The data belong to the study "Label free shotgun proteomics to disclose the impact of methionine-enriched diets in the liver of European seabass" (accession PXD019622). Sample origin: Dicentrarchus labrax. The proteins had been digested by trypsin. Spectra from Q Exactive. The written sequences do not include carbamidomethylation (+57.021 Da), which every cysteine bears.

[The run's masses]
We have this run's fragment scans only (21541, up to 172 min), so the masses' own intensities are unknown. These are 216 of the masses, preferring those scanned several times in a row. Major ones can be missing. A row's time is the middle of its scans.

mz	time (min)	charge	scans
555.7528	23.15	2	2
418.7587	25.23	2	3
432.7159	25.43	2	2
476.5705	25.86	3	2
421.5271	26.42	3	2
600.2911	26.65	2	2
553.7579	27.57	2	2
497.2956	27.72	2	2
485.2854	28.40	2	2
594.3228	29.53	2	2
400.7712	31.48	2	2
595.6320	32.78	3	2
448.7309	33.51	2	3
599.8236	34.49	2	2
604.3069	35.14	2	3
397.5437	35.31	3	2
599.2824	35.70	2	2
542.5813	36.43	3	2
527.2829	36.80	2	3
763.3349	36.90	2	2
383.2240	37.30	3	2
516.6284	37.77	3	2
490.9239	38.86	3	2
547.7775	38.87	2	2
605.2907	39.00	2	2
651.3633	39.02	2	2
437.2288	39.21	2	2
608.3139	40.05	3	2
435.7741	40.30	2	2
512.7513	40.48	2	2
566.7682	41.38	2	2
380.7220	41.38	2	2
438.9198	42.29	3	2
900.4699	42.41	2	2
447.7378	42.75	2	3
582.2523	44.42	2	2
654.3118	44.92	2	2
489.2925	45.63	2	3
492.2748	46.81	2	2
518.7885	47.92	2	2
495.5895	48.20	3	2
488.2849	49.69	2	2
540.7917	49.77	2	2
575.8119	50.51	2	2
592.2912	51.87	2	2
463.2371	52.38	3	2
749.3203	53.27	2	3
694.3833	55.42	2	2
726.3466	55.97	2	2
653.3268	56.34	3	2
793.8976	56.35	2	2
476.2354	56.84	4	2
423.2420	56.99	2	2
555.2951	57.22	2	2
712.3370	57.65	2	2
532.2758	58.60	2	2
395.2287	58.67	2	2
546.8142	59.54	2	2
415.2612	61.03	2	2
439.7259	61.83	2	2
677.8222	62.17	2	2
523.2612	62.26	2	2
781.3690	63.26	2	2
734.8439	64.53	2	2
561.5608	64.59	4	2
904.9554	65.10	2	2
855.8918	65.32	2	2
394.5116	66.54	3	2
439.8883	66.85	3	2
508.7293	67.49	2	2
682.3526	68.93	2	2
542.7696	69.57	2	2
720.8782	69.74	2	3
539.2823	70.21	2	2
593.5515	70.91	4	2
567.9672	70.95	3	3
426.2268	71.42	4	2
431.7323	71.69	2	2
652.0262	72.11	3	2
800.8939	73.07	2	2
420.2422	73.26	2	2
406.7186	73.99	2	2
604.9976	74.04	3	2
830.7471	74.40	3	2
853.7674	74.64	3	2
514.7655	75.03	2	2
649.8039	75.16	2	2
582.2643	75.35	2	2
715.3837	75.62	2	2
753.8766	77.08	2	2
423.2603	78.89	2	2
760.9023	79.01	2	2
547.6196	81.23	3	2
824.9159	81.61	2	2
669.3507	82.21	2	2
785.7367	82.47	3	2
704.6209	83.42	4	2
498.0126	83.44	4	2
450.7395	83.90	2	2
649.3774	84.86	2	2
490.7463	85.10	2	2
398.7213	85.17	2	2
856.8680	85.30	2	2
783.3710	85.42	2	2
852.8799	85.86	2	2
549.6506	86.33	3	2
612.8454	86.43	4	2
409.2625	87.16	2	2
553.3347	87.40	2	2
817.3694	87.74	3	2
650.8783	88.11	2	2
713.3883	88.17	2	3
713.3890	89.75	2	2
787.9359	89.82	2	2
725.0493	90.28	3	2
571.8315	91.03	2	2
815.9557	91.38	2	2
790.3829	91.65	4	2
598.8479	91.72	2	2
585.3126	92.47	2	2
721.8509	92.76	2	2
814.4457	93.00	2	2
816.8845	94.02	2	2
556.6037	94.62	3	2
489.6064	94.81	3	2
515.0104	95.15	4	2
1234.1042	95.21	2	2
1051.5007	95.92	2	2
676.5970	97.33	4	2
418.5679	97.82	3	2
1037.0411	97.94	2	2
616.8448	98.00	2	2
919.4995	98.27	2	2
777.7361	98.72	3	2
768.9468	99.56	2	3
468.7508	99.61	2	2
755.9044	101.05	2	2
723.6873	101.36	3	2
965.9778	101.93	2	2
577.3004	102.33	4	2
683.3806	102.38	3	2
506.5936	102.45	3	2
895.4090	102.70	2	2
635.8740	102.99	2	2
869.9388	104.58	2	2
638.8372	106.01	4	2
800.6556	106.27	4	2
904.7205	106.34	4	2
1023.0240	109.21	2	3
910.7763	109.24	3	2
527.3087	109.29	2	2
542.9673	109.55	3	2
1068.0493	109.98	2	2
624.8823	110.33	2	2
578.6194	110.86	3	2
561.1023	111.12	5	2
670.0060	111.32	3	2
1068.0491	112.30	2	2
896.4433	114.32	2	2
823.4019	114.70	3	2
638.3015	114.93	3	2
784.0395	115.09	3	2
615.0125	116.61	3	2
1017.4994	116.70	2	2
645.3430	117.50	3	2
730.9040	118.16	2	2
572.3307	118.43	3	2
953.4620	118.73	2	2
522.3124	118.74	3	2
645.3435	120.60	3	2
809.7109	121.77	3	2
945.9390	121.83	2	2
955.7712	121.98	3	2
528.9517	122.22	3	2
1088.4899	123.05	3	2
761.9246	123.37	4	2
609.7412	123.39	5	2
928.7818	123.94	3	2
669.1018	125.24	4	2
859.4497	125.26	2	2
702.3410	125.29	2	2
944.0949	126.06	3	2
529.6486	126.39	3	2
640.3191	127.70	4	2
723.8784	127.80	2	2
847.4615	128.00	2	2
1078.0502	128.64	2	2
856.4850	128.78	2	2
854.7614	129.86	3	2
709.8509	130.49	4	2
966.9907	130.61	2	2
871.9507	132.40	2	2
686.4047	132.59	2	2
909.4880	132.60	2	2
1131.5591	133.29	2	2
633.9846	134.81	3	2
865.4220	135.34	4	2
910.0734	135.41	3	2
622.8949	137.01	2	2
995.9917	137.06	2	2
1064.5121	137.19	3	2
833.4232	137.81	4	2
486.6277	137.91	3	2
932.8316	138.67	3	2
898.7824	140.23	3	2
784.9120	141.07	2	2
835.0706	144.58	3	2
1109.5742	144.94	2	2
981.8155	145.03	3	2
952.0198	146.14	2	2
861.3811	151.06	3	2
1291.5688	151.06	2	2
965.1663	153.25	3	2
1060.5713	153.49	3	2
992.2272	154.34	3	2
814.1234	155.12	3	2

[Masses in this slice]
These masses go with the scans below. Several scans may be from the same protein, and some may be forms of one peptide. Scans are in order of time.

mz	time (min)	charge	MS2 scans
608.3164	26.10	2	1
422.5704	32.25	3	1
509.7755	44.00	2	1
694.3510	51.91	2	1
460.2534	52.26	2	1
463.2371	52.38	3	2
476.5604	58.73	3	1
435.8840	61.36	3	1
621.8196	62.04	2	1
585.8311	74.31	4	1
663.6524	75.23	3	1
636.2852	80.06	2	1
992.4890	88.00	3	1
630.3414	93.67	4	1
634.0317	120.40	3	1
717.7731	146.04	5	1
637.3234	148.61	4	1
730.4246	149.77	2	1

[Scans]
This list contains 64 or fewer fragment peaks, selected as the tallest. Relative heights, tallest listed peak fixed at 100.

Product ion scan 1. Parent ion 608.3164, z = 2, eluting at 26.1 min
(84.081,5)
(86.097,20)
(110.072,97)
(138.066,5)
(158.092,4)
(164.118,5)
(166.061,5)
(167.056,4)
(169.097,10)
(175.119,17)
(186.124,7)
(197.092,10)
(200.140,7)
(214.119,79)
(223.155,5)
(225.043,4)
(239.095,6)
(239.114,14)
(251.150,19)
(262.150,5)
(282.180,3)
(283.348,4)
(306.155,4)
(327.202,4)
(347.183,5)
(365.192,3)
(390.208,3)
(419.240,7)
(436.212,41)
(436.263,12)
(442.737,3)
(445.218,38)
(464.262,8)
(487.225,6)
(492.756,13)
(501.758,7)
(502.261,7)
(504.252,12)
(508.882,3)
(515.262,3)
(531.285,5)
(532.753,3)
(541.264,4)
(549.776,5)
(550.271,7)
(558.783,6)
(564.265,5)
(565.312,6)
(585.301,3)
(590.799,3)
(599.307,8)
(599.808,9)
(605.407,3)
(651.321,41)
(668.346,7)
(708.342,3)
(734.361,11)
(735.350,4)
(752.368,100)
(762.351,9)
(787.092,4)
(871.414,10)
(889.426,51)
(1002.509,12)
Putative peptide: VNIHTFNQSR, high
Protein: UTP--glucose-1-phosphate uridylyltransferase (LOC127355046, A0A8P4GLJ1)
Interpreted peaks: imm. L/I at 86.097, imm. H at 110.072, y1-NH3 at 158.092, y1 at 175.119, a2 at 186.124, b2-NH3 at 197.092, b2 at 214.119, int. IH-CO at 223.155, int. HT at 239.114, int. IH at 251.150, y2 at 262.150, b3 at 327.202, int. NIH at 365.192, y3 at 390.208, y7-H2O²⁺ at 436.212, a4 at 436.263, y7²⁺ at 445.218, b4 at 464.262, y4-NH3 at 487.225, y8-H2O²⁺ at 492.756, y8²⁺ at 501.758, y8²⁺ isotope at 502.261, y4 at 504.252, y9-H2O²⁺ at 549.776, y9-NH3²⁺ at 550.271, y9²⁺ at 558.783, b5 at 565.312, precursor-H2O²⁺ at 599.307, precursor-NH3²⁺ at 599.808, y5 at 651.321, y6-H2O at 734.361, y6 at 752.368, y7-H2O at 871.414, y7 at 889.426, y8 at 1002.509

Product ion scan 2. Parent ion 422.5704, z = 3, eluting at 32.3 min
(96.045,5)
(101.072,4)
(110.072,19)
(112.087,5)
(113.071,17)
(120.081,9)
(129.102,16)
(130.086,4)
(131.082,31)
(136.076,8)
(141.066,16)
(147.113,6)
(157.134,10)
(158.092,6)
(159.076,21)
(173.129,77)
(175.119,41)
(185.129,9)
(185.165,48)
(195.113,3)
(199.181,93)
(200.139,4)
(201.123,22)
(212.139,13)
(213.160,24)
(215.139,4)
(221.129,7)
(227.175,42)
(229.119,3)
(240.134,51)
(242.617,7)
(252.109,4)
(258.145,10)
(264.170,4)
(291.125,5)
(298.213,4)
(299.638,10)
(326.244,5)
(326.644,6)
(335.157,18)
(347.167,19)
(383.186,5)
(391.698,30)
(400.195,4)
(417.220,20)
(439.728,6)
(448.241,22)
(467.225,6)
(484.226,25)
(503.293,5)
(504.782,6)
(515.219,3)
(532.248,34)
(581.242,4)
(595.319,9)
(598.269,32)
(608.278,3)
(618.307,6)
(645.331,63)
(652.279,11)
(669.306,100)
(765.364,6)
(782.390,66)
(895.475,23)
Putative peptide: GTVIIIANHGDR, high
Protein: UTP--glucose-1-phosphate uridylyltransferase (LOC127355046, A0A8P4GLJ1)
Interpreted peaks: imm. H at 110.072, imm. R-NH3 at 112.087, a2 at 131.082, b2-H2O at 141.066, int. IA-CO at 157.134, y1-NH3 at 158.092, b2 at 159.076, int. TV-CO at 173.129, y1 at 175.119, int. IA at 185.129, int. VI-CO at 185.165, int. II-CO at 199.181, int. TV at 201.123, int. VI at 213.160, int. II at 227.175, b3-H2O at 240.134, y4²⁺ at 242.617, int. NH at 252.109, b3 at 258.145, y5-NH3²⁺ at 291.125, int. IIA at 298.213, y5²⁺ at 299.638, int. VII at 326.244, y6-NH3²⁺ at 326.644, y6²⁺ at 335.157, y3 at 347.167, y7-NH3²⁺ at 383.186, y7²⁺ at 391.698, y8-NH3²⁺ at 439.728, y8²⁺ at 448.241, y4 at 484.226, y9²⁺ at 504.782, y5-NH3 at 581.242, y5 at 598.269, y6-NH3 at 652.279, y6 at 669.306, y7-NH3 at 765.364, y7 at 782.390, y8 at 895.475

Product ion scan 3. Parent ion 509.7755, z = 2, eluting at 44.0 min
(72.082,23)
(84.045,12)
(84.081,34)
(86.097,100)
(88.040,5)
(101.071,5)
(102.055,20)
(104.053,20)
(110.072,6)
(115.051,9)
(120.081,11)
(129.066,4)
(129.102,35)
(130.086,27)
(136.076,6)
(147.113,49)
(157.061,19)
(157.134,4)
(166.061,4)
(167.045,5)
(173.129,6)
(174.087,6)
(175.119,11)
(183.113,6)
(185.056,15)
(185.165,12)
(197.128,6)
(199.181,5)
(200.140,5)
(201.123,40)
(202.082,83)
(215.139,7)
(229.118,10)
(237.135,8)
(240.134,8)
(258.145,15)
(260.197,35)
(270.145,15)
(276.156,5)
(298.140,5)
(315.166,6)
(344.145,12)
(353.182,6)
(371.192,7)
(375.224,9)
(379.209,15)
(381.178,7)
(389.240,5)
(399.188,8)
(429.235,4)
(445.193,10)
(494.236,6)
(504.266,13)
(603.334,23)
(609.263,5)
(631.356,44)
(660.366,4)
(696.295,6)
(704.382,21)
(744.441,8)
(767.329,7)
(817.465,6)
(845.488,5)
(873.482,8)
Putative peptide: SNLTVEDIK, high
Protein: Glucose-6-phosphate 1-dehydrogenase (A0A8C4I9B1)
Interpreted peaks: imm. V at 72.082, imm. E-H2O at 84.045, imm. K-NH3 at 84.081, imm. L/I at 86.097, imm. D at 88.040, imm. E at 102.055, y1-H2O at 129.102, y1-NH3 at 130.086, y1 at 147.113, int. TV-CO at 173.129, a2 at 174.087, int. TV-H2O at 183.113, b2-NH3 at 185.056, int. LT-H2O at 197.128, int. TV at 201.123, b2 at 202.082, int. LT at 215.139, int. VE at 229.118, y2 at 260.197, b3-NH3 at 298.140, b3 at 315.166, int. VED at 344.145, y3 at 375.224, b4-NH3 at 399.188, int. TVED at 445.193, y4 at 504.266, y5 at 603.334, y6 at 704.382, y7 at 817.465
Further peaks fit a co-eluting peptide: EKEQLMASDDFGR/3 at m/z 509.24, with y1 at 175.119, b2 at 258.145, y3 at 379.209, y4 at 494.236, y5 at 609.263, y6 at 696.295, y7 at 767.329

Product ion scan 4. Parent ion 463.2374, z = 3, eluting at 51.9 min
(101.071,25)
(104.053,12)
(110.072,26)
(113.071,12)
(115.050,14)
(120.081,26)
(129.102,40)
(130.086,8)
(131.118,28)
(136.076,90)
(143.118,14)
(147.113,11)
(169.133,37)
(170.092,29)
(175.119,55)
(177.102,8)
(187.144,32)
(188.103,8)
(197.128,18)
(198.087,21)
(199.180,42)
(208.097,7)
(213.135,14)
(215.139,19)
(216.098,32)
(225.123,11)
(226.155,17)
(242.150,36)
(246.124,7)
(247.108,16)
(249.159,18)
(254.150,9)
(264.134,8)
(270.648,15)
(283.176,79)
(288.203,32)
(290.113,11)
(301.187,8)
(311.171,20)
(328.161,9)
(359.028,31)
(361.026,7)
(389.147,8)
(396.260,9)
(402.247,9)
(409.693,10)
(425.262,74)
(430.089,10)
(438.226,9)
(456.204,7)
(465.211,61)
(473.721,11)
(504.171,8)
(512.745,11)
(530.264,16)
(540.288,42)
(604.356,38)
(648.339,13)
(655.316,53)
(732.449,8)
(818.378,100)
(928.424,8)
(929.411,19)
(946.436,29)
Putative peptide: GGTLIQYDDHLR, high
Protein: UTP--glucose-1-phosphate uridylyltransferase (LOC127355046, A0A8P4GLJ1)
Interpreted peaks: imm. Q at 101.071, imm. H at 110.072, b2 at 115.050, imm. Y at 136.076, y1 at 175.119, int. TL-CO at 187.144, a3 at 188.103, int. TL-H2O at 197.128, b3-H2O at 198.087, y3²⁺ at 213.135, int. TL at 215.139, b3 at 216.098, int. IQ at 242.150, y4²⁺ at 270.648, y2 at 288.203, b4-H2O at 311.171, y5²⁺ at 328.161, y6²⁺ at 409.693, y3 at 425.262, y7-NH3²⁺ at 465.211, y7²⁺ at 473.721, y8²⁺ at 530.264, y4 at 540.288, y5 at 655.316, y6 at 818.378, y7-H2O at 928.424, y7-NH3 at 929.411, y7 at 946.436

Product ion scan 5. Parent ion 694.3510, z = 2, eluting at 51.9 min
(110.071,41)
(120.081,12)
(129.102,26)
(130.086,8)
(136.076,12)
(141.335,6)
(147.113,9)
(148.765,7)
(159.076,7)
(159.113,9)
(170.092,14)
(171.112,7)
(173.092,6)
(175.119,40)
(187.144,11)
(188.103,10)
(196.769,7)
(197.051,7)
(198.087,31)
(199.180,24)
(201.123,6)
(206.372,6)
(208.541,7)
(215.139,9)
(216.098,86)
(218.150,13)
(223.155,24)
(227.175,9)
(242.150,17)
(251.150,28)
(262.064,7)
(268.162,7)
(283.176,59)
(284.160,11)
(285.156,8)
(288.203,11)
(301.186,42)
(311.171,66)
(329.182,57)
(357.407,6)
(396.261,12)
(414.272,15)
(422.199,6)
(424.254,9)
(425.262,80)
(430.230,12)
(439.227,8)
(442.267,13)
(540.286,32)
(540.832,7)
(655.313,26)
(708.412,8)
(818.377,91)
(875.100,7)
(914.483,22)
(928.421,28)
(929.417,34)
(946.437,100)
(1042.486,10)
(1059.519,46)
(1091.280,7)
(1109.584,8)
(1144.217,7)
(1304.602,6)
Same neutral mass as scan 4, at another charge and at about the same time. The peaks in common include scan 4's b3, y1, y2, y3, y4, y5, y6 and y7.
Putative peptide: GGTLIQYDDHLR, high
Protein: UTP--glucose-1-phosphate uridylyltransferase (LOC127355046, A0A8P4GLJ1)
Interpreted peaks: imm. H at 110.071, imm. Y at 136.076, int. GT at 159.076, y1 at 175.119, int. TL-CO at 187.144, a3 at 188.103, b3-H2O at 198.087, int. LI-CO at 199.180, int. TL at 215.139, b3 at 216.098, int. HL-CO at 223.155, int. LI at 227.175, int. IQ at 242.150, int. HL at 251.150, y2 at 288.203, a4 at 301.186, b4-H2O at 311.171, b4 at 329.182, a5 at 414.272, b5-H2O at 424.254, y3 at 425.262, b5 at 442.267, y4 at 540.286, y5 at 655.313, y6 at 818.377, y7-H2O at 928.421, y7-NH3 at 929.417, y7 at 946.437, y8-NH3 at 1042.486, y8 at 1059.519

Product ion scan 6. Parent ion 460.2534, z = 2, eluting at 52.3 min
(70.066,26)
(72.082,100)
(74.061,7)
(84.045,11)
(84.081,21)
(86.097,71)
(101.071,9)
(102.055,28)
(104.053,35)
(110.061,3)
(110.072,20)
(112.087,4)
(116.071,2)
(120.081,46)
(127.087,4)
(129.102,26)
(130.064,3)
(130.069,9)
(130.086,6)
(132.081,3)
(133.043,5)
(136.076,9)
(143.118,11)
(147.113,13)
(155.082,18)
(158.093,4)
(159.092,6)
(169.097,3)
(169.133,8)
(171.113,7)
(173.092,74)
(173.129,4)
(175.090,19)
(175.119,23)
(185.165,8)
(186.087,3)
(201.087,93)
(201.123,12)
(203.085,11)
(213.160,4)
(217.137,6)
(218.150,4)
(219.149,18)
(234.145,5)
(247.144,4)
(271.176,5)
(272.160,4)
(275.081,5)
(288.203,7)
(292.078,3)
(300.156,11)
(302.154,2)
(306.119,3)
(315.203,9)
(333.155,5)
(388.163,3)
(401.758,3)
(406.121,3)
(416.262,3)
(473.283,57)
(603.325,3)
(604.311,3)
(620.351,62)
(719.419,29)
Putative peptide: AEVFGQLR, high
Protein: Glucose-6-phosphate 1-dehydrogenase (A0A8C4I9B1)
Interpreted peaks: imm. V at 72.082, imm. E-H2O at 84.045, imm. L/I at 86.097, imm. Q at 101.071, imm. E at 102.055, imm. R-NH3 at 112.087, imm. F at 120.081, y1-NH3 at 158.093, a2 at 173.092, y1 at 175.119, int. GQ at 186.087, b2 at 201.087, int. VF-CO at 219.149, int. VF at 247.144, y2-NH3 at 271.176, a3 at 272.160, y2 at 288.203, b3 at 300.156, int. FGQ at 333.155, y3 at 416.262, y4 at 473.283, y5-NH3 at 603.325, y5 at 620.351, y6 at 719.419

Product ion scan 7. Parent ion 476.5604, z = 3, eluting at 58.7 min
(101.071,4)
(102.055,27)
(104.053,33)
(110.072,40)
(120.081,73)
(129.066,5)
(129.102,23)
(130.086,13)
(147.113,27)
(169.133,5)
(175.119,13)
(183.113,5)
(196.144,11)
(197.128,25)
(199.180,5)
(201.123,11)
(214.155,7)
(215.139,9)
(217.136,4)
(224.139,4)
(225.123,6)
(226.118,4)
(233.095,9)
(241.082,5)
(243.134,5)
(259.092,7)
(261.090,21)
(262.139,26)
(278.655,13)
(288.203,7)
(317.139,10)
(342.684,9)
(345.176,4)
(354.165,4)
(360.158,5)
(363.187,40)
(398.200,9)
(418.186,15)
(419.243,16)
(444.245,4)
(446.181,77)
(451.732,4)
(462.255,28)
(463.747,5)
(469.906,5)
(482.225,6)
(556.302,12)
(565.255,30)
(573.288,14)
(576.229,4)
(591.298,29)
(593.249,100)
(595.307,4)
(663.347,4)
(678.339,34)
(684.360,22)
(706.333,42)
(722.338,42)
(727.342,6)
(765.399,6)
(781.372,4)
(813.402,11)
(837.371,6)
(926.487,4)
Putative peptide: RCEFIMEVTDK, high
Protein: UTP--glucose-1-phosphate uridylyltransferase (LOC127355046, A0A8P4GLJ1)
Interpreted peaks: imm. E at 102.055, imm. M at 104.053, imm. F at 120.081, y1-H2O at 129.102, y1-NH3 at 130.086, y1 at 147.113, int. VT-H2O at 183.113, int. VT at 201.123, int. ME-CO at 233.095, int. ME at 261.090, y2 at 262.139, b2 at 317.139, y3-H2O at 345.176, int. MEV at 360.158, y3 at 363.187, a3 at 418.186, y4-H2O at 444.245, b3 at 446.181, y4 at 462.255, a4 at 565.255, y5-H2O at 573.288, b4-NH3 at 576.229, y5 at 591.298, b4 at 593.249, a5 at 678.339, b5 at 706.333, y6 at 722.338, b6 at 837.371

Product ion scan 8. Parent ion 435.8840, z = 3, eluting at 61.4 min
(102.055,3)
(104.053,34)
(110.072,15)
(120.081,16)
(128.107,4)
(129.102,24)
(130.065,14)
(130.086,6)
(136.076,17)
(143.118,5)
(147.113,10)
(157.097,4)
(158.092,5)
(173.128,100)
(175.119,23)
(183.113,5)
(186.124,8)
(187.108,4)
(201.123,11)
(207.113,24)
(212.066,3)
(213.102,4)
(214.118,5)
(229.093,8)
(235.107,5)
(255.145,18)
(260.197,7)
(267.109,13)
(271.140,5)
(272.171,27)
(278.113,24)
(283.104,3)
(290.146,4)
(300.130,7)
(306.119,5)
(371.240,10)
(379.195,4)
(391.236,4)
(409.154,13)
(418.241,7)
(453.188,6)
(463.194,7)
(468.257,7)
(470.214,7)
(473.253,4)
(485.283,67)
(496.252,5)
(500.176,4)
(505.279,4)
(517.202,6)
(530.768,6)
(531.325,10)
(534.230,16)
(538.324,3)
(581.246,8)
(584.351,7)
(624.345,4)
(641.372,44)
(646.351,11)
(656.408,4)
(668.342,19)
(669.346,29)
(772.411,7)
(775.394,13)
Putative peptide: SFNNAMGVNVPR, high
Protein: UTP--glucose-1-phosphate uridylyltransferase (LOC127355046, A0A8P4GLJ1)
Interpreted peaks: imm. M at 104.053, imm. F at 120.081, int. GV-CO at 129.102, int. GV at 157.097, y1-NH3 at 158.092, y1 at 175.119, y3²⁺ at 186.124, a2 at 207.113, int. VN at 214.118, int. NN at 229.093, b2 at 235.107, y2-NH3 at 255.145, int. GVN at 271.140, y2 at 272.171, int. NNA at 300.130, y3 at 371.240, b4 at 463.194, y4-NH3 at 468.257, y4 at 485.283, b5-NH3 at 517.202, b5 at 534.230, y5 at 584.351, y6-NH3 at 624.345, y6 at 641.372, y7 at 772.411

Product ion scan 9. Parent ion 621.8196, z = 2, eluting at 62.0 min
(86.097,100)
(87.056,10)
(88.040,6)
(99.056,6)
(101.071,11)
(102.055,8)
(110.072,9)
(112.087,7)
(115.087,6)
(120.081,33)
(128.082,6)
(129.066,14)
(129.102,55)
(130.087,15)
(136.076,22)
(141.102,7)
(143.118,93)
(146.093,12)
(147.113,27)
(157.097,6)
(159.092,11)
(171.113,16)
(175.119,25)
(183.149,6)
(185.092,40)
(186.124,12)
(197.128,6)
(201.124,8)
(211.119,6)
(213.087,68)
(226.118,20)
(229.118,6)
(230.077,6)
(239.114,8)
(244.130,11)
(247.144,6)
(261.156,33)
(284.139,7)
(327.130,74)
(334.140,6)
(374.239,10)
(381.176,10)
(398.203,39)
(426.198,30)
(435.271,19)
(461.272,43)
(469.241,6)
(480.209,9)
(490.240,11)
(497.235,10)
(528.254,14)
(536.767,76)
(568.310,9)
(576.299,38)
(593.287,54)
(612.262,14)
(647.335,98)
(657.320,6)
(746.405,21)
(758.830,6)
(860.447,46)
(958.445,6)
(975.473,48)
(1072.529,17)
Putative peptide: GLPDNVADSLNK, high
Protein: a variant or close relative of UTP--glucose-1-phosphate uridylyltransferase (LOC127355046, A0A8P4GLJ1)
Interpreted peaks: imm. L/I at 86.097, imm. N at 87.056, imm. D at 88.040, y1-H2O at 129.102, y1-NH3 at 130.087, a2 at 143.118, y1 at 147.113, b2 at 171.113, int. PD-CO at 185.092, int. SL at 201.124, int. PD at 213.087, int. DN at 230.077, y2-NH3 at 244.130, y2 at 261.156, int. PDN at 327.130, y3 at 374.239, int. PDNV at 426.198, y4 at 461.272, a5 at 469.241, b5-NH3 at 480.209, b5 at 497.235, y10-NH3²⁺ at 528.254, y10²⁺ at 536.767, y5 at 576.299, int. PDNVAD at 612.262, y6 at 647.335, y7 at 746.405, y8 at 860.447, y9-NH3 at 958.445, y9 at 975.473, y10 at 1072.529

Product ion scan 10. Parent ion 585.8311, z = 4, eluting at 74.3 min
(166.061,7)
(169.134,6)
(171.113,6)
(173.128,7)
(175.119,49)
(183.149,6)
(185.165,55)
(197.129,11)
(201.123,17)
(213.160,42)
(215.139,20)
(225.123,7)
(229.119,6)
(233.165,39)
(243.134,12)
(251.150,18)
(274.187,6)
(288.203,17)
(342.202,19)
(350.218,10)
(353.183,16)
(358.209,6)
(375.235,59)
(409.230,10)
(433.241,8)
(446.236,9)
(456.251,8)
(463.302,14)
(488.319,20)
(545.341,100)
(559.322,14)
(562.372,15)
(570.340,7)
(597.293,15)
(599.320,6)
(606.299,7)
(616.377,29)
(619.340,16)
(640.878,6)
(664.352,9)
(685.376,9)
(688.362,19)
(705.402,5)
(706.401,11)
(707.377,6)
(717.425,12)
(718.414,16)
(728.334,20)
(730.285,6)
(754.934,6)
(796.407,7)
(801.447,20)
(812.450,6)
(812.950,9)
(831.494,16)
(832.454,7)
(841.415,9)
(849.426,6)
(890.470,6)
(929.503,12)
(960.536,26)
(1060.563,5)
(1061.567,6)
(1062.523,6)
Putative peptide: IVIHVKPDQHIEVDTAGITVR, high
Protein: Inter-alpha-trypsin inhibitor heavy chain 3b, tandem duplicate 1 (LOC127372346, A0A8P4KPX1)
Interpreted peaks: int. GI at 171.113, int. TV-CO at 173.128, y1 at 175.119, a2 at 185.165, int. IT-H2O at 197.129, int. TV at 201.123, b2 at 213.160, int. IT at 215.139, int. IE-H2O at 225.123, int. EV at 229.119, int. IE at 243.134, int. IH at 251.150, y2 at 274.187, int. IEV at 342.202, int. VIH at 350.218, y3-NH3 at 358.209, y3 at 375.235, b4 at 463.302, y4 at 488.319, y5 at 545.341, b5 at 562.372, y6 at 616.377, b11²⁺ at 640.878, b12²⁺ at 705.402, y7 at 717.425, b13²⁺ at 754.934, b14²⁺ at 812.450, b14²⁺ isotope at 812.950, y8 at 832.454, y10 at 1060.563, y10 isotope at 1061.567

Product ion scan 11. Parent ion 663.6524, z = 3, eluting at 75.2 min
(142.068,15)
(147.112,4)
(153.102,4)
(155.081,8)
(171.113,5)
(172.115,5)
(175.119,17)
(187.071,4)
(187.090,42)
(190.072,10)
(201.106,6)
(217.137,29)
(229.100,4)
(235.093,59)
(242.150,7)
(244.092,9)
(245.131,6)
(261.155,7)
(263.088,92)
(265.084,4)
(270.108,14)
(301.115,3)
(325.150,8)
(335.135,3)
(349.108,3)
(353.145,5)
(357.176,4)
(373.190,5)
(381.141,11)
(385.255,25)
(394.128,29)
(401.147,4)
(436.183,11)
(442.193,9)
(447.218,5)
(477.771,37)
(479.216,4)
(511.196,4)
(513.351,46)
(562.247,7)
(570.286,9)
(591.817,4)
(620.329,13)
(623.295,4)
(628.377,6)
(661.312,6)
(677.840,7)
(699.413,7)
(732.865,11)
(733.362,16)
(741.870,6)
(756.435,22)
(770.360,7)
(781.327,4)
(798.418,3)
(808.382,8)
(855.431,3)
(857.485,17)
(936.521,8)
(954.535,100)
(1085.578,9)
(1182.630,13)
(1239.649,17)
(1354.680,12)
Putative peptide: MMMIQDGPMPTGADKPLR, high
Protein: K Homology domain-containing protein (LOC127365047, A0A8P4K8F4)
Interpreted peaks: int. GP at 155.081, y1 at 175.119, int. AD at 187.071, int. PM-CO at 201.106, int. MI-CO at 217.137, int. PM at 229.100, a2 at 235.093, int. IQ at 242.150, int. QD at 244.092, int. MI at 245.131, b2 at 263.088, int. DGP at 270.108, int. QDG at 301.115, int. IQD at 357.176, int. MIQ at 373.190, y3 at 385.255, b3 at 394.128, int. DGPM at 401.147, int. PTGAD at 442.193, y9²⁺ at 477.771, y4 at 513.351, int. PTGADK at 570.286, y11²⁺ at 591.817, y12²⁺ at 620.329, y5 at 628.377, y13²⁺ at 677.840, y6 at 699.413, y14-H2O²⁺ at 732.865, y14-NH3²⁺ at 733.362, y14²⁺ at 741.870, y7 at 756.435, y15²⁺ at 798.418, y8 at 857.485, y9-H2O at 936.521, y9 at 954.535, y10 at 1085.578, y11 at 1182.630, y12 at 1239.649, y13 at 1354.680

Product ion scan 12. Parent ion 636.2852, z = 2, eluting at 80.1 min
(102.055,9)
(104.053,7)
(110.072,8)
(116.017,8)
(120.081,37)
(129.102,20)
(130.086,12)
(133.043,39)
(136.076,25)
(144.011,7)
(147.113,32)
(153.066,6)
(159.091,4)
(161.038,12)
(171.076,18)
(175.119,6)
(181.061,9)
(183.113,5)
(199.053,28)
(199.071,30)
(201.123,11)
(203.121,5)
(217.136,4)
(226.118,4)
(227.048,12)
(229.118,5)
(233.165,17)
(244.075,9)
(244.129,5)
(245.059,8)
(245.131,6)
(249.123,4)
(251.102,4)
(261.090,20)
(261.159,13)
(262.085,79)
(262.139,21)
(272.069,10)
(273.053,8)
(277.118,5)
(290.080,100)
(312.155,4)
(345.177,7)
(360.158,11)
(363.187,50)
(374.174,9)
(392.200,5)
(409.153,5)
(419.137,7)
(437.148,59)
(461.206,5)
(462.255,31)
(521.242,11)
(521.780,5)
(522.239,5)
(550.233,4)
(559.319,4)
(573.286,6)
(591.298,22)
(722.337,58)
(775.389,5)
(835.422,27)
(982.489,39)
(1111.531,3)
Relative to scan 7, the neutral mass is about 156.10 Da lighter. Recurring here: that scan's y1, y2, y3, y4, y5 and y6. Shifted by that mass: scan 7's b3 to 290.080 (b2 here), b4 to 437.148 (b3 here), b5 to 550.233 (b4 here).
Putative peptide: CEFIMEVTDK, high
Protein: UTP--glucose-1-phosphate uridylyltransferase (LOC127355046, A0A8P4GLJ1)
Interpreted peaks: imm. E at 102.055, imm. M at 104.053, imm. F at 120.081, y1-H2O at 129.102, y1-NH3 at 130.086, a1 at 133.043, y1 at 147.113, int. VT-H2O at 183.113, int. VT at 201.123, int. IM-CO at 217.136, int. EV at 229.118, int. FI-CO at 233.165, y2-H2O at 244.129, int. IM at 245.131, int. EF-CO at 249.123, int. ME at 261.090, int. FI at 261.159, a2 at 262.085, y2 at 262.139, b2-H2O at 272.069, int. EF at 277.118, b2 at 290.080, y3-H2O at 345.177, int. MEV at 360.158, y3 at 363.187, int. IME at 374.174, int. FIM at 392.200, a3 at 409.153, b3-H2O at 419.137, b3 at 437.148, int. MEVT at 461.206, y4 at 462.255, int. EFIM at 521.242, a4 at 522.239, b4 at 550.233, y5-H2O at 573.286, y5 at 591.298, y6 at 722.337, y7 at 835.422, y8 at 982.489, y9 at 1111.531

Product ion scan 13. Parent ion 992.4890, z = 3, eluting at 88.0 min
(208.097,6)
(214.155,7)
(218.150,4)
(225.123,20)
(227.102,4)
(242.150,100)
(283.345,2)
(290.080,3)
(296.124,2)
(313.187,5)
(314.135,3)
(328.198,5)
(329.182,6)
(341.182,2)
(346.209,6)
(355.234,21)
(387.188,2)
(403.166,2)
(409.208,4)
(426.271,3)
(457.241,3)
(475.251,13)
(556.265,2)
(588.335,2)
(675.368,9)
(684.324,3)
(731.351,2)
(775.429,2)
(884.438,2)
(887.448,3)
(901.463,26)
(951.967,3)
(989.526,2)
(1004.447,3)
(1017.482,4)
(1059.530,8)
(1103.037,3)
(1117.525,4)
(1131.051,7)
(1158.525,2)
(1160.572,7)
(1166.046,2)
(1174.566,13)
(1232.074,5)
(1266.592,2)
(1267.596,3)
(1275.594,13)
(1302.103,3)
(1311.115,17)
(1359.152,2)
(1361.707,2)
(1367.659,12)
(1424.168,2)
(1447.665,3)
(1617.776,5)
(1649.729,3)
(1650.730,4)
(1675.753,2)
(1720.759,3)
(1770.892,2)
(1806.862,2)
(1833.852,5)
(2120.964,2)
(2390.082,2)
Putative peptide: IQIASDSGGLMERPCSLTGTPESIEQAK, high
Protein: K Homology domain-containing protein (LOC127365047, A0A8P4K8F4)
Interpreted peaks: a2 at 214.155, y2 at 218.150, b2-NH3 at 225.123, int. PE at 227.102, b2 at 242.150, int. PES-H2O at 296.124, int. QIA at 313.187, int. PES at 314.135, y3-H2O at 328.198, y3-NH3 at 329.182, y3 at 346.209, b3 at 355.234, int. IASD at 387.188, b4 at 426.271, y4-H2O at 457.241, y4 at 475.251, int. PESIE at 556.265, y5 at 588.335, y6 at 675.368, int. PESIEQ at 684.324, y8-NH3 at 884.438, y16²⁺ at 887.448, y8 at 901.463, y17²⁺ at 951.967, y18²⁺ at 1017.482, y10 at 1059.530, y21²⁺ at 1131.051, y11 at 1160.572, y22-NH3²⁺ at 1166.046, y22²⁺ at 1174.566, y23²⁺ at 1232.074, y24-H2O²⁺ at 1266.592, y24²⁺ at 1275.594, y25-H2O²⁺ at 1302.103, y25²⁺ at 1311.115, y26-NH3²⁺ at 1359.152, y26²⁺ at 1367.659, y15 at 1617.776

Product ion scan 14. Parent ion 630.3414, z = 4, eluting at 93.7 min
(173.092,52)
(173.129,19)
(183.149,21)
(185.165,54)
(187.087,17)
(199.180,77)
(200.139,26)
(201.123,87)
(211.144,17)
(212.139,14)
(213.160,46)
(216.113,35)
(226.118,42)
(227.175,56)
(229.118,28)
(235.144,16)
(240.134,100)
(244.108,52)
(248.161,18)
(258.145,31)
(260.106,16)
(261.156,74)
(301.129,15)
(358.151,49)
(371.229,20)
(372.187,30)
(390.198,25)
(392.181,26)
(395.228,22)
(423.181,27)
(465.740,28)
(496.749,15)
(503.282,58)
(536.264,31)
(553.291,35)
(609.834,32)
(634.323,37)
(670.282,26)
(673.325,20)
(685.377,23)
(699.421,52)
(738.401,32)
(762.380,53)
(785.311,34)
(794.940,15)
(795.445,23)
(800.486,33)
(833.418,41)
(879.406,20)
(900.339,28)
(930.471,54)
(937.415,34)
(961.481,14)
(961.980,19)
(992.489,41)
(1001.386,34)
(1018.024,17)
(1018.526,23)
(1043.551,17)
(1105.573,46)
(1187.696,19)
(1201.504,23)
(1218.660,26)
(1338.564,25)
Compared with scan 2, this peptide measures about 1252.65 Da heavier. Recurring here: that scan's b3. Shifted by that mass, divided by the ion's charge: scan 2's y6²⁺ to 961.481 (y18²⁺ here), y7²⁺ to 1018.024 (y19²⁺ here).
Putative peptide: GTVIIIANHGDRIDIPAGAMLENK, high
Protein: UTP--glucose-1-phosphate uridylyltransferase (LOC127355046, A0A8P4GLJ1)
Interpreted peaks: y3-NH3²⁺ at 187.087, int. PAG at 226.118, b3-H2O at 240.134, b3 at 258.145, int. GAM at 260.106, y2 at 261.156, b4 at 371.229, y3-H2O at 372.187, y3 at 390.198, y9²⁺ at 465.740, y4 at 503.282, y5 at 634.323, b14²⁺ at 738.401, y7 at 762.380, b15²⁺ at 794.940, b15²⁺ isotope at 795.445, y8 at 833.418, y9 at 930.471, y18²⁺ at 961.481, y18²⁺ isotope at 961.980, y19²⁺ at 1018.024, y19²⁺ isotope at 1018.526, y10 at 1043.551

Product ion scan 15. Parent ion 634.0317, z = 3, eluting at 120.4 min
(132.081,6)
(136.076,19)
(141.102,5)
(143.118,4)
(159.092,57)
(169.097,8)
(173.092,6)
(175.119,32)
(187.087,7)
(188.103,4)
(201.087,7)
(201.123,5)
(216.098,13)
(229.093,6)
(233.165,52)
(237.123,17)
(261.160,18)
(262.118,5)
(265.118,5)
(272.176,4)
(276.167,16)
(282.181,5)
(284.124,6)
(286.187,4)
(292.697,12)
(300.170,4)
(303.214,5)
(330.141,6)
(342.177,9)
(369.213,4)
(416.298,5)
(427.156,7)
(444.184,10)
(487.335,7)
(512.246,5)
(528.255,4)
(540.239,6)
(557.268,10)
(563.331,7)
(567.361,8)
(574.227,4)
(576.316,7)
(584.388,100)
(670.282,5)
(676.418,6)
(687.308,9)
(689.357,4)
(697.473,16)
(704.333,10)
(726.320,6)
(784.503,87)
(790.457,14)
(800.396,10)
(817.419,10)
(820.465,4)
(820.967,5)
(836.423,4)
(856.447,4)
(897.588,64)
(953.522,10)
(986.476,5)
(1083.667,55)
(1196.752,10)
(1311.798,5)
Putative peptide: IFNTNNLWISLPAIKR, high
Protein: UTP--glucose-1-phosphate uridylyltransferase (LOC127355046, A0A8P4GLJ1)
Interpreted peaks: int. PA-CO at 141.102, imm. W at 159.092, int. PA at 169.097, y1 at 175.119, int. NT-CO at 188.103, int. IS at 201.123, int. NT at 216.098, int. NN at 229.093, a2 at 233.165, b2 at 261.160, int. FN at 262.118, int. LW-CO at 272.176, int. LPA at 282.181, y2-NH3 at 286.187, y5²⁺ at 292.697, int. LW at 300.170, y2 at 303.214, int. NTN at 330.141, int. NNL at 342.177, int. SLPA at 369.213, y3 at 416.298, int. NTNN at 444.184, y4 at 487.335, int. NNLW at 528.255, y5-NH3 at 567.361, y5 at 584.388, b6-NH3 at 687.308, y6 at 697.473, b6 at 704.333, y7 at 784.503, b7-NH3 at 800.396, b7 at 817.419, y14²⁺ at 820.465, y14²⁺ isotope at 820.967, y8 at 897.588, b8-NH3 at 986.476, y9 at 1083.667, y10 at 1196.752

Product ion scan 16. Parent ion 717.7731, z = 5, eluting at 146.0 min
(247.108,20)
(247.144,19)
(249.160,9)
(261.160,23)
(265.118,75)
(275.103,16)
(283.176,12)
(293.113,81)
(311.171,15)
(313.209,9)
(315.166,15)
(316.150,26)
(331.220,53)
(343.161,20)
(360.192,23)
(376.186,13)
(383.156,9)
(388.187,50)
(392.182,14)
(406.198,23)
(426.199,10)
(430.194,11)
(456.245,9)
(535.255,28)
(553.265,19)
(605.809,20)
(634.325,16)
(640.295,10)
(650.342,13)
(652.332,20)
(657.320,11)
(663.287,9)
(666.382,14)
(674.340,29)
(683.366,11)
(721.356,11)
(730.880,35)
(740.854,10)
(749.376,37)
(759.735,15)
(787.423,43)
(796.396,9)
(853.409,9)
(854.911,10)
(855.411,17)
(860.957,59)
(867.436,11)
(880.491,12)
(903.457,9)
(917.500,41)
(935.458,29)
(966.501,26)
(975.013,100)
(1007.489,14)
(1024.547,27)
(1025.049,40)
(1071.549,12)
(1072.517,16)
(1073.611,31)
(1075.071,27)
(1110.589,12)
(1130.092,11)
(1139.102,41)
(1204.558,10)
Putative peptide: EYIFVSNIDNLGATVDLFILHHLMSQPADRR, high
Protein: UTP--glucose-1-phosphate uridylyltransferase (LOC127355046, A0A8P4GLJ1)
Interpreted peaks: int. FV at 247.144, int. IF at 261.160, a2 at 265.118, b2-H2O at 275.103, b2 at 293.113, y2-H2O at 313.209, int. SNI at 315.166, int. TVD at 316.150, y2 at 331.220, int. NID at 343.161, int. DLF at 376.186, b3-H2O at 388.187, b3 at 406.198, int. SNID at 430.194, int. IDNL at 456.245, b4-H2O at 535.255, b4 at 553.265, y10²⁺ at 605.809, b5-H2O at 634.325, y16³⁺ at 650.342, b5 at 652.332, y11²⁺ at 674.340, y17³⁺ at 683.366, b6-H2O at 721.356, y12²⁺ at 730.880, y20³⁺ at 759.735, y13²⁺ at 787.423, b7 at 853.409, y14²⁺ at 860.957, y15²⁺ at 917.500, b8 at 966.501, y16²⁺ at 975.013, y17²⁺ at 1024.547, y17²⁺ isotope at 1025.049, y18²⁺ at 1075.071, y19²⁺ at 1110.589, y20-H2O²⁺ at 1130.092, y20²⁺ at 1139.102

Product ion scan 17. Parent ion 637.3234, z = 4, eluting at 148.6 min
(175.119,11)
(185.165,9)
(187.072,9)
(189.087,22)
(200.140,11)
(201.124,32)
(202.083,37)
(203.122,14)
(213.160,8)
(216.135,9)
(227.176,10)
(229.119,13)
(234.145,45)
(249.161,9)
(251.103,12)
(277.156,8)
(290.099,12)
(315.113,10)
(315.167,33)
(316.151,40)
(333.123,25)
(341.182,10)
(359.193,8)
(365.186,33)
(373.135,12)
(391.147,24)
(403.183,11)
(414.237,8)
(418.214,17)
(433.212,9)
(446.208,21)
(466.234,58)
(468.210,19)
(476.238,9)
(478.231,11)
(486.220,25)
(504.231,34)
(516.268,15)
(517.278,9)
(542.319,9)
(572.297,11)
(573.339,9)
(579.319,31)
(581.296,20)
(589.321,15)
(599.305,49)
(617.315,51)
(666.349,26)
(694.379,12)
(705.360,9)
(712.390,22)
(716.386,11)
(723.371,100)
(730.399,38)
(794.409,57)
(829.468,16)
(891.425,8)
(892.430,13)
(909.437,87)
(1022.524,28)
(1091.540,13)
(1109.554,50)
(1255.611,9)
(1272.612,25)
Putative peptide: TSSDLLLVMSNLYSLDAGSLTMSK, high
Protein: UTP--glucose-1-phosphate uridylyltransferase (LOC127355046, A0A8P4GLJ1)
Interpreted peaks: int. LV-CO at 185.165, int. DA at 187.072, b2 at 189.087, int. SL at 201.124, int. SN at 202.083, int. LV at 213.160, y2-H2O at 216.135, int. LL at 227.176, int. DL at 229.119, y2 at 234.145, int. LY-CO at 249.161, int. YS at 251.103, int. LY at 277.156, int. SSD at 290.099, int. MSN-H2O at 315.113, int. SNL at 315.167, int. SDL at 316.151, int. MSN at 333.123, int. GSLT at 359.193, y3 at 365.186, b4-H2O at 373.135, b4 at 391.147, int. SSDL at 403.183, int. SLTM at 433.212, int. MSNL at 446.208, y4 at 466.234, a5 at 476.238, int. SNLY at 478.231, b5-H2O at 486.220, b5 at 504.231, y5 at 579.319, a6 at 589.321, b6-H2O at 599.305, b6 at 617.315, y6 at 666.349, y7-H2O at 705.360, b7-H2O at 712.390, y7 at 723.371, b7 at 730.399, y8 at 794.409, b8 at 829.468, y9-H2O at 891.425, y9 at 909.437, y10 at 1022.524, y11-H2O at 1091.540, y11 at 1109.554, y12 at 1272.612

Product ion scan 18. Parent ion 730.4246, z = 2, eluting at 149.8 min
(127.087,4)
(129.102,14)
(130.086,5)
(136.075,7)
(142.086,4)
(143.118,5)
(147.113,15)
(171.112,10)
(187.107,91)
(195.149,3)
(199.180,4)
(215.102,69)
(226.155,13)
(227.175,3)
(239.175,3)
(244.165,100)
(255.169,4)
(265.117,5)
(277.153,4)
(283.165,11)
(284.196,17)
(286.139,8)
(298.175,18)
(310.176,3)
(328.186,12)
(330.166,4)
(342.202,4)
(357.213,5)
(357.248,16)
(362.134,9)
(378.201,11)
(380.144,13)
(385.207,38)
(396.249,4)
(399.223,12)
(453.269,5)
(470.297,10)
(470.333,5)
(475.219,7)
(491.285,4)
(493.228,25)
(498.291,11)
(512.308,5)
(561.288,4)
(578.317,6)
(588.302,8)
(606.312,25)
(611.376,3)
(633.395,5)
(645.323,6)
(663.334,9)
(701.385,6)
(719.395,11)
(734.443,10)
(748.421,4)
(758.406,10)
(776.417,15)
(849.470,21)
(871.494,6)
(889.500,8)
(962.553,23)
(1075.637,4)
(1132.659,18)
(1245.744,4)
Putative peptide: DVLGLLDTYLIPK, high
Protein: 14-3-3 domain-containing protein (LOC127366403, A0A8P4G6V3)
Interpreted peaks: y1-H2O at 129.102, y1-NH3 at 130.086, imm. Y at 136.075, int. LG-CO at 143.118, y1 at 147.113, int. LG at 171.112, a2 at 187.107, int. LL-CO at 199.180, b2 at 215.102, y2-H2O at 226.155, int. LL at 227.175, y2 at 244.165, int. TY at 265.117, int. YL at 277.153, int. LGL at 284.196, b3-H2O at 310.176, b3 at 328.186, int. LDT at 330.166, int. LLD at 342.202, a4 at 357.213, y3 at 357.248, int. DTY-H2O at 362.134, int. TYL at 378.201, int. DTY at 380.144, b4 at 385.207, int. GLLD at 399.223, a5 at 470.297, y4 at 470.333, int. TYLI at 491.285, int. LDTY at 493.228, b5 at 498.291, b6 at 611.376, y5 at 633.395, y6 at 734.443, y7 at 849.470, y8 at 962.553, y9 at 1075.637, y10 at 1132.659, y11 at 1245.744

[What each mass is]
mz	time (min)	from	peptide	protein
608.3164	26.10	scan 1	VNIHTFNQSR	UTP--glucose-1-phosphate uridylyltransferase (A0A8P4GLJ1)
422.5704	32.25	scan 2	GTVIIIANHGDR	UTP--glucose-1-phosphate uridylyltransferase (A0A8P4GLJ1)
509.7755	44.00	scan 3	SNLTVEDIK	Glucose-6-phosphate 1-dehydrogenase (A0A8C4I9B1)
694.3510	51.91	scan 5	GGTLIQYDDHLR	UTP--glucose-1-phosphate uridylyltransferase (A0A8P4GLJ1)
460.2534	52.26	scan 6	AEVFGQLR	Glucose-6-phosphate 1-dehydrogenase (A0A8C4I9B1)
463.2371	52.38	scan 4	GGTLIQYDDHLR	UTP--glucose-1-phosphate uridylyltransferase (A0A8P4GLJ1)
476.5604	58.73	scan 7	RCEFIMEVTDK	UTP--glucose-1-phosphate uridylyltransferase (A0A8P4GLJ1)
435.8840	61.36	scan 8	SFNNAMGVNVPR	UTP--glucose-1-phosphate uridylyltransferase (A0A8P4GLJ1)
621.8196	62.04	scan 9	GLPDNVADSLNK	a variant or close relative of UTP--glucose-1-phosphate uridylyltransferase (A0A8P4GLJ1)
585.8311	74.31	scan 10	IVIHVKPDQHIEVDTAGITVR	Inter-alpha-trypsin inhibitor heavy chain 3b, tandem duplicate 1 (A0A8P4KPX1)
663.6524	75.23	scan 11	MMMIQDGPMPTGADKPLR	K Homology domain-containing protein (A0A8P4K8F4)
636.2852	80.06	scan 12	CEFIMEVTDK	UTP--glucose-1-phosphate uridylyltransferase (A0A8P4GLJ1)
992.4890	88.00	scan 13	IQIASDSGGLMERPCSLTGTPESIEQAK	K Homology domain-containing protein (A0A8P4K8F4)
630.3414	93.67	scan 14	GTVIIIANHGDRIDIPAGAMLENK	UTP--glucose-1-phosphate uridylyltransferase (A0A8P4GLJ1)
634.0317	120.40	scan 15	IFNTNNLWISLPAIKR	UTP--glucose-1-phosphate uridylyltransferase (A0A8P4GLJ1)
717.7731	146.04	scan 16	EYIFVSNIDNLGATVDLFILHHLMSQPADRR	UTP--glucose-1-phosphate uridylyltransferase (A0A8P4GLJ1)
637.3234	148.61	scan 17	TSSDLLLVMSNLYSLDAGSLTMSK	UTP--glucose-1-phosphate uridylyltransferase (A0A8P4GLJ1)
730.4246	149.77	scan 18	DVLGLLDTYLIPK	14-3-3 domain-containing protein (A0A8P4G6V3)

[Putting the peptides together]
- Scans 1, 2, 4, 5, 7, 8, 9, 12, 14, 15, 16 and 17: 11 peptides of UTP--glucose-1-phosphate uridylyltransferase (LOC127355046, A0A8P4GLJ1) or of its close relatives.
- Scans 3 and 6: 2 peptides of Glucose-6-phosphate 1-dehydrogenase (A0A8C4I9B1). These scans cover residues 14-21 and 77-85 of its 519 residues.
- Scans 11 and 13: 2 peptides of K Homology domain-containing protein (LOC127365047, A0A8P4K8F4). These scans cover residues 115-142 and 200-217 of its 567 residues.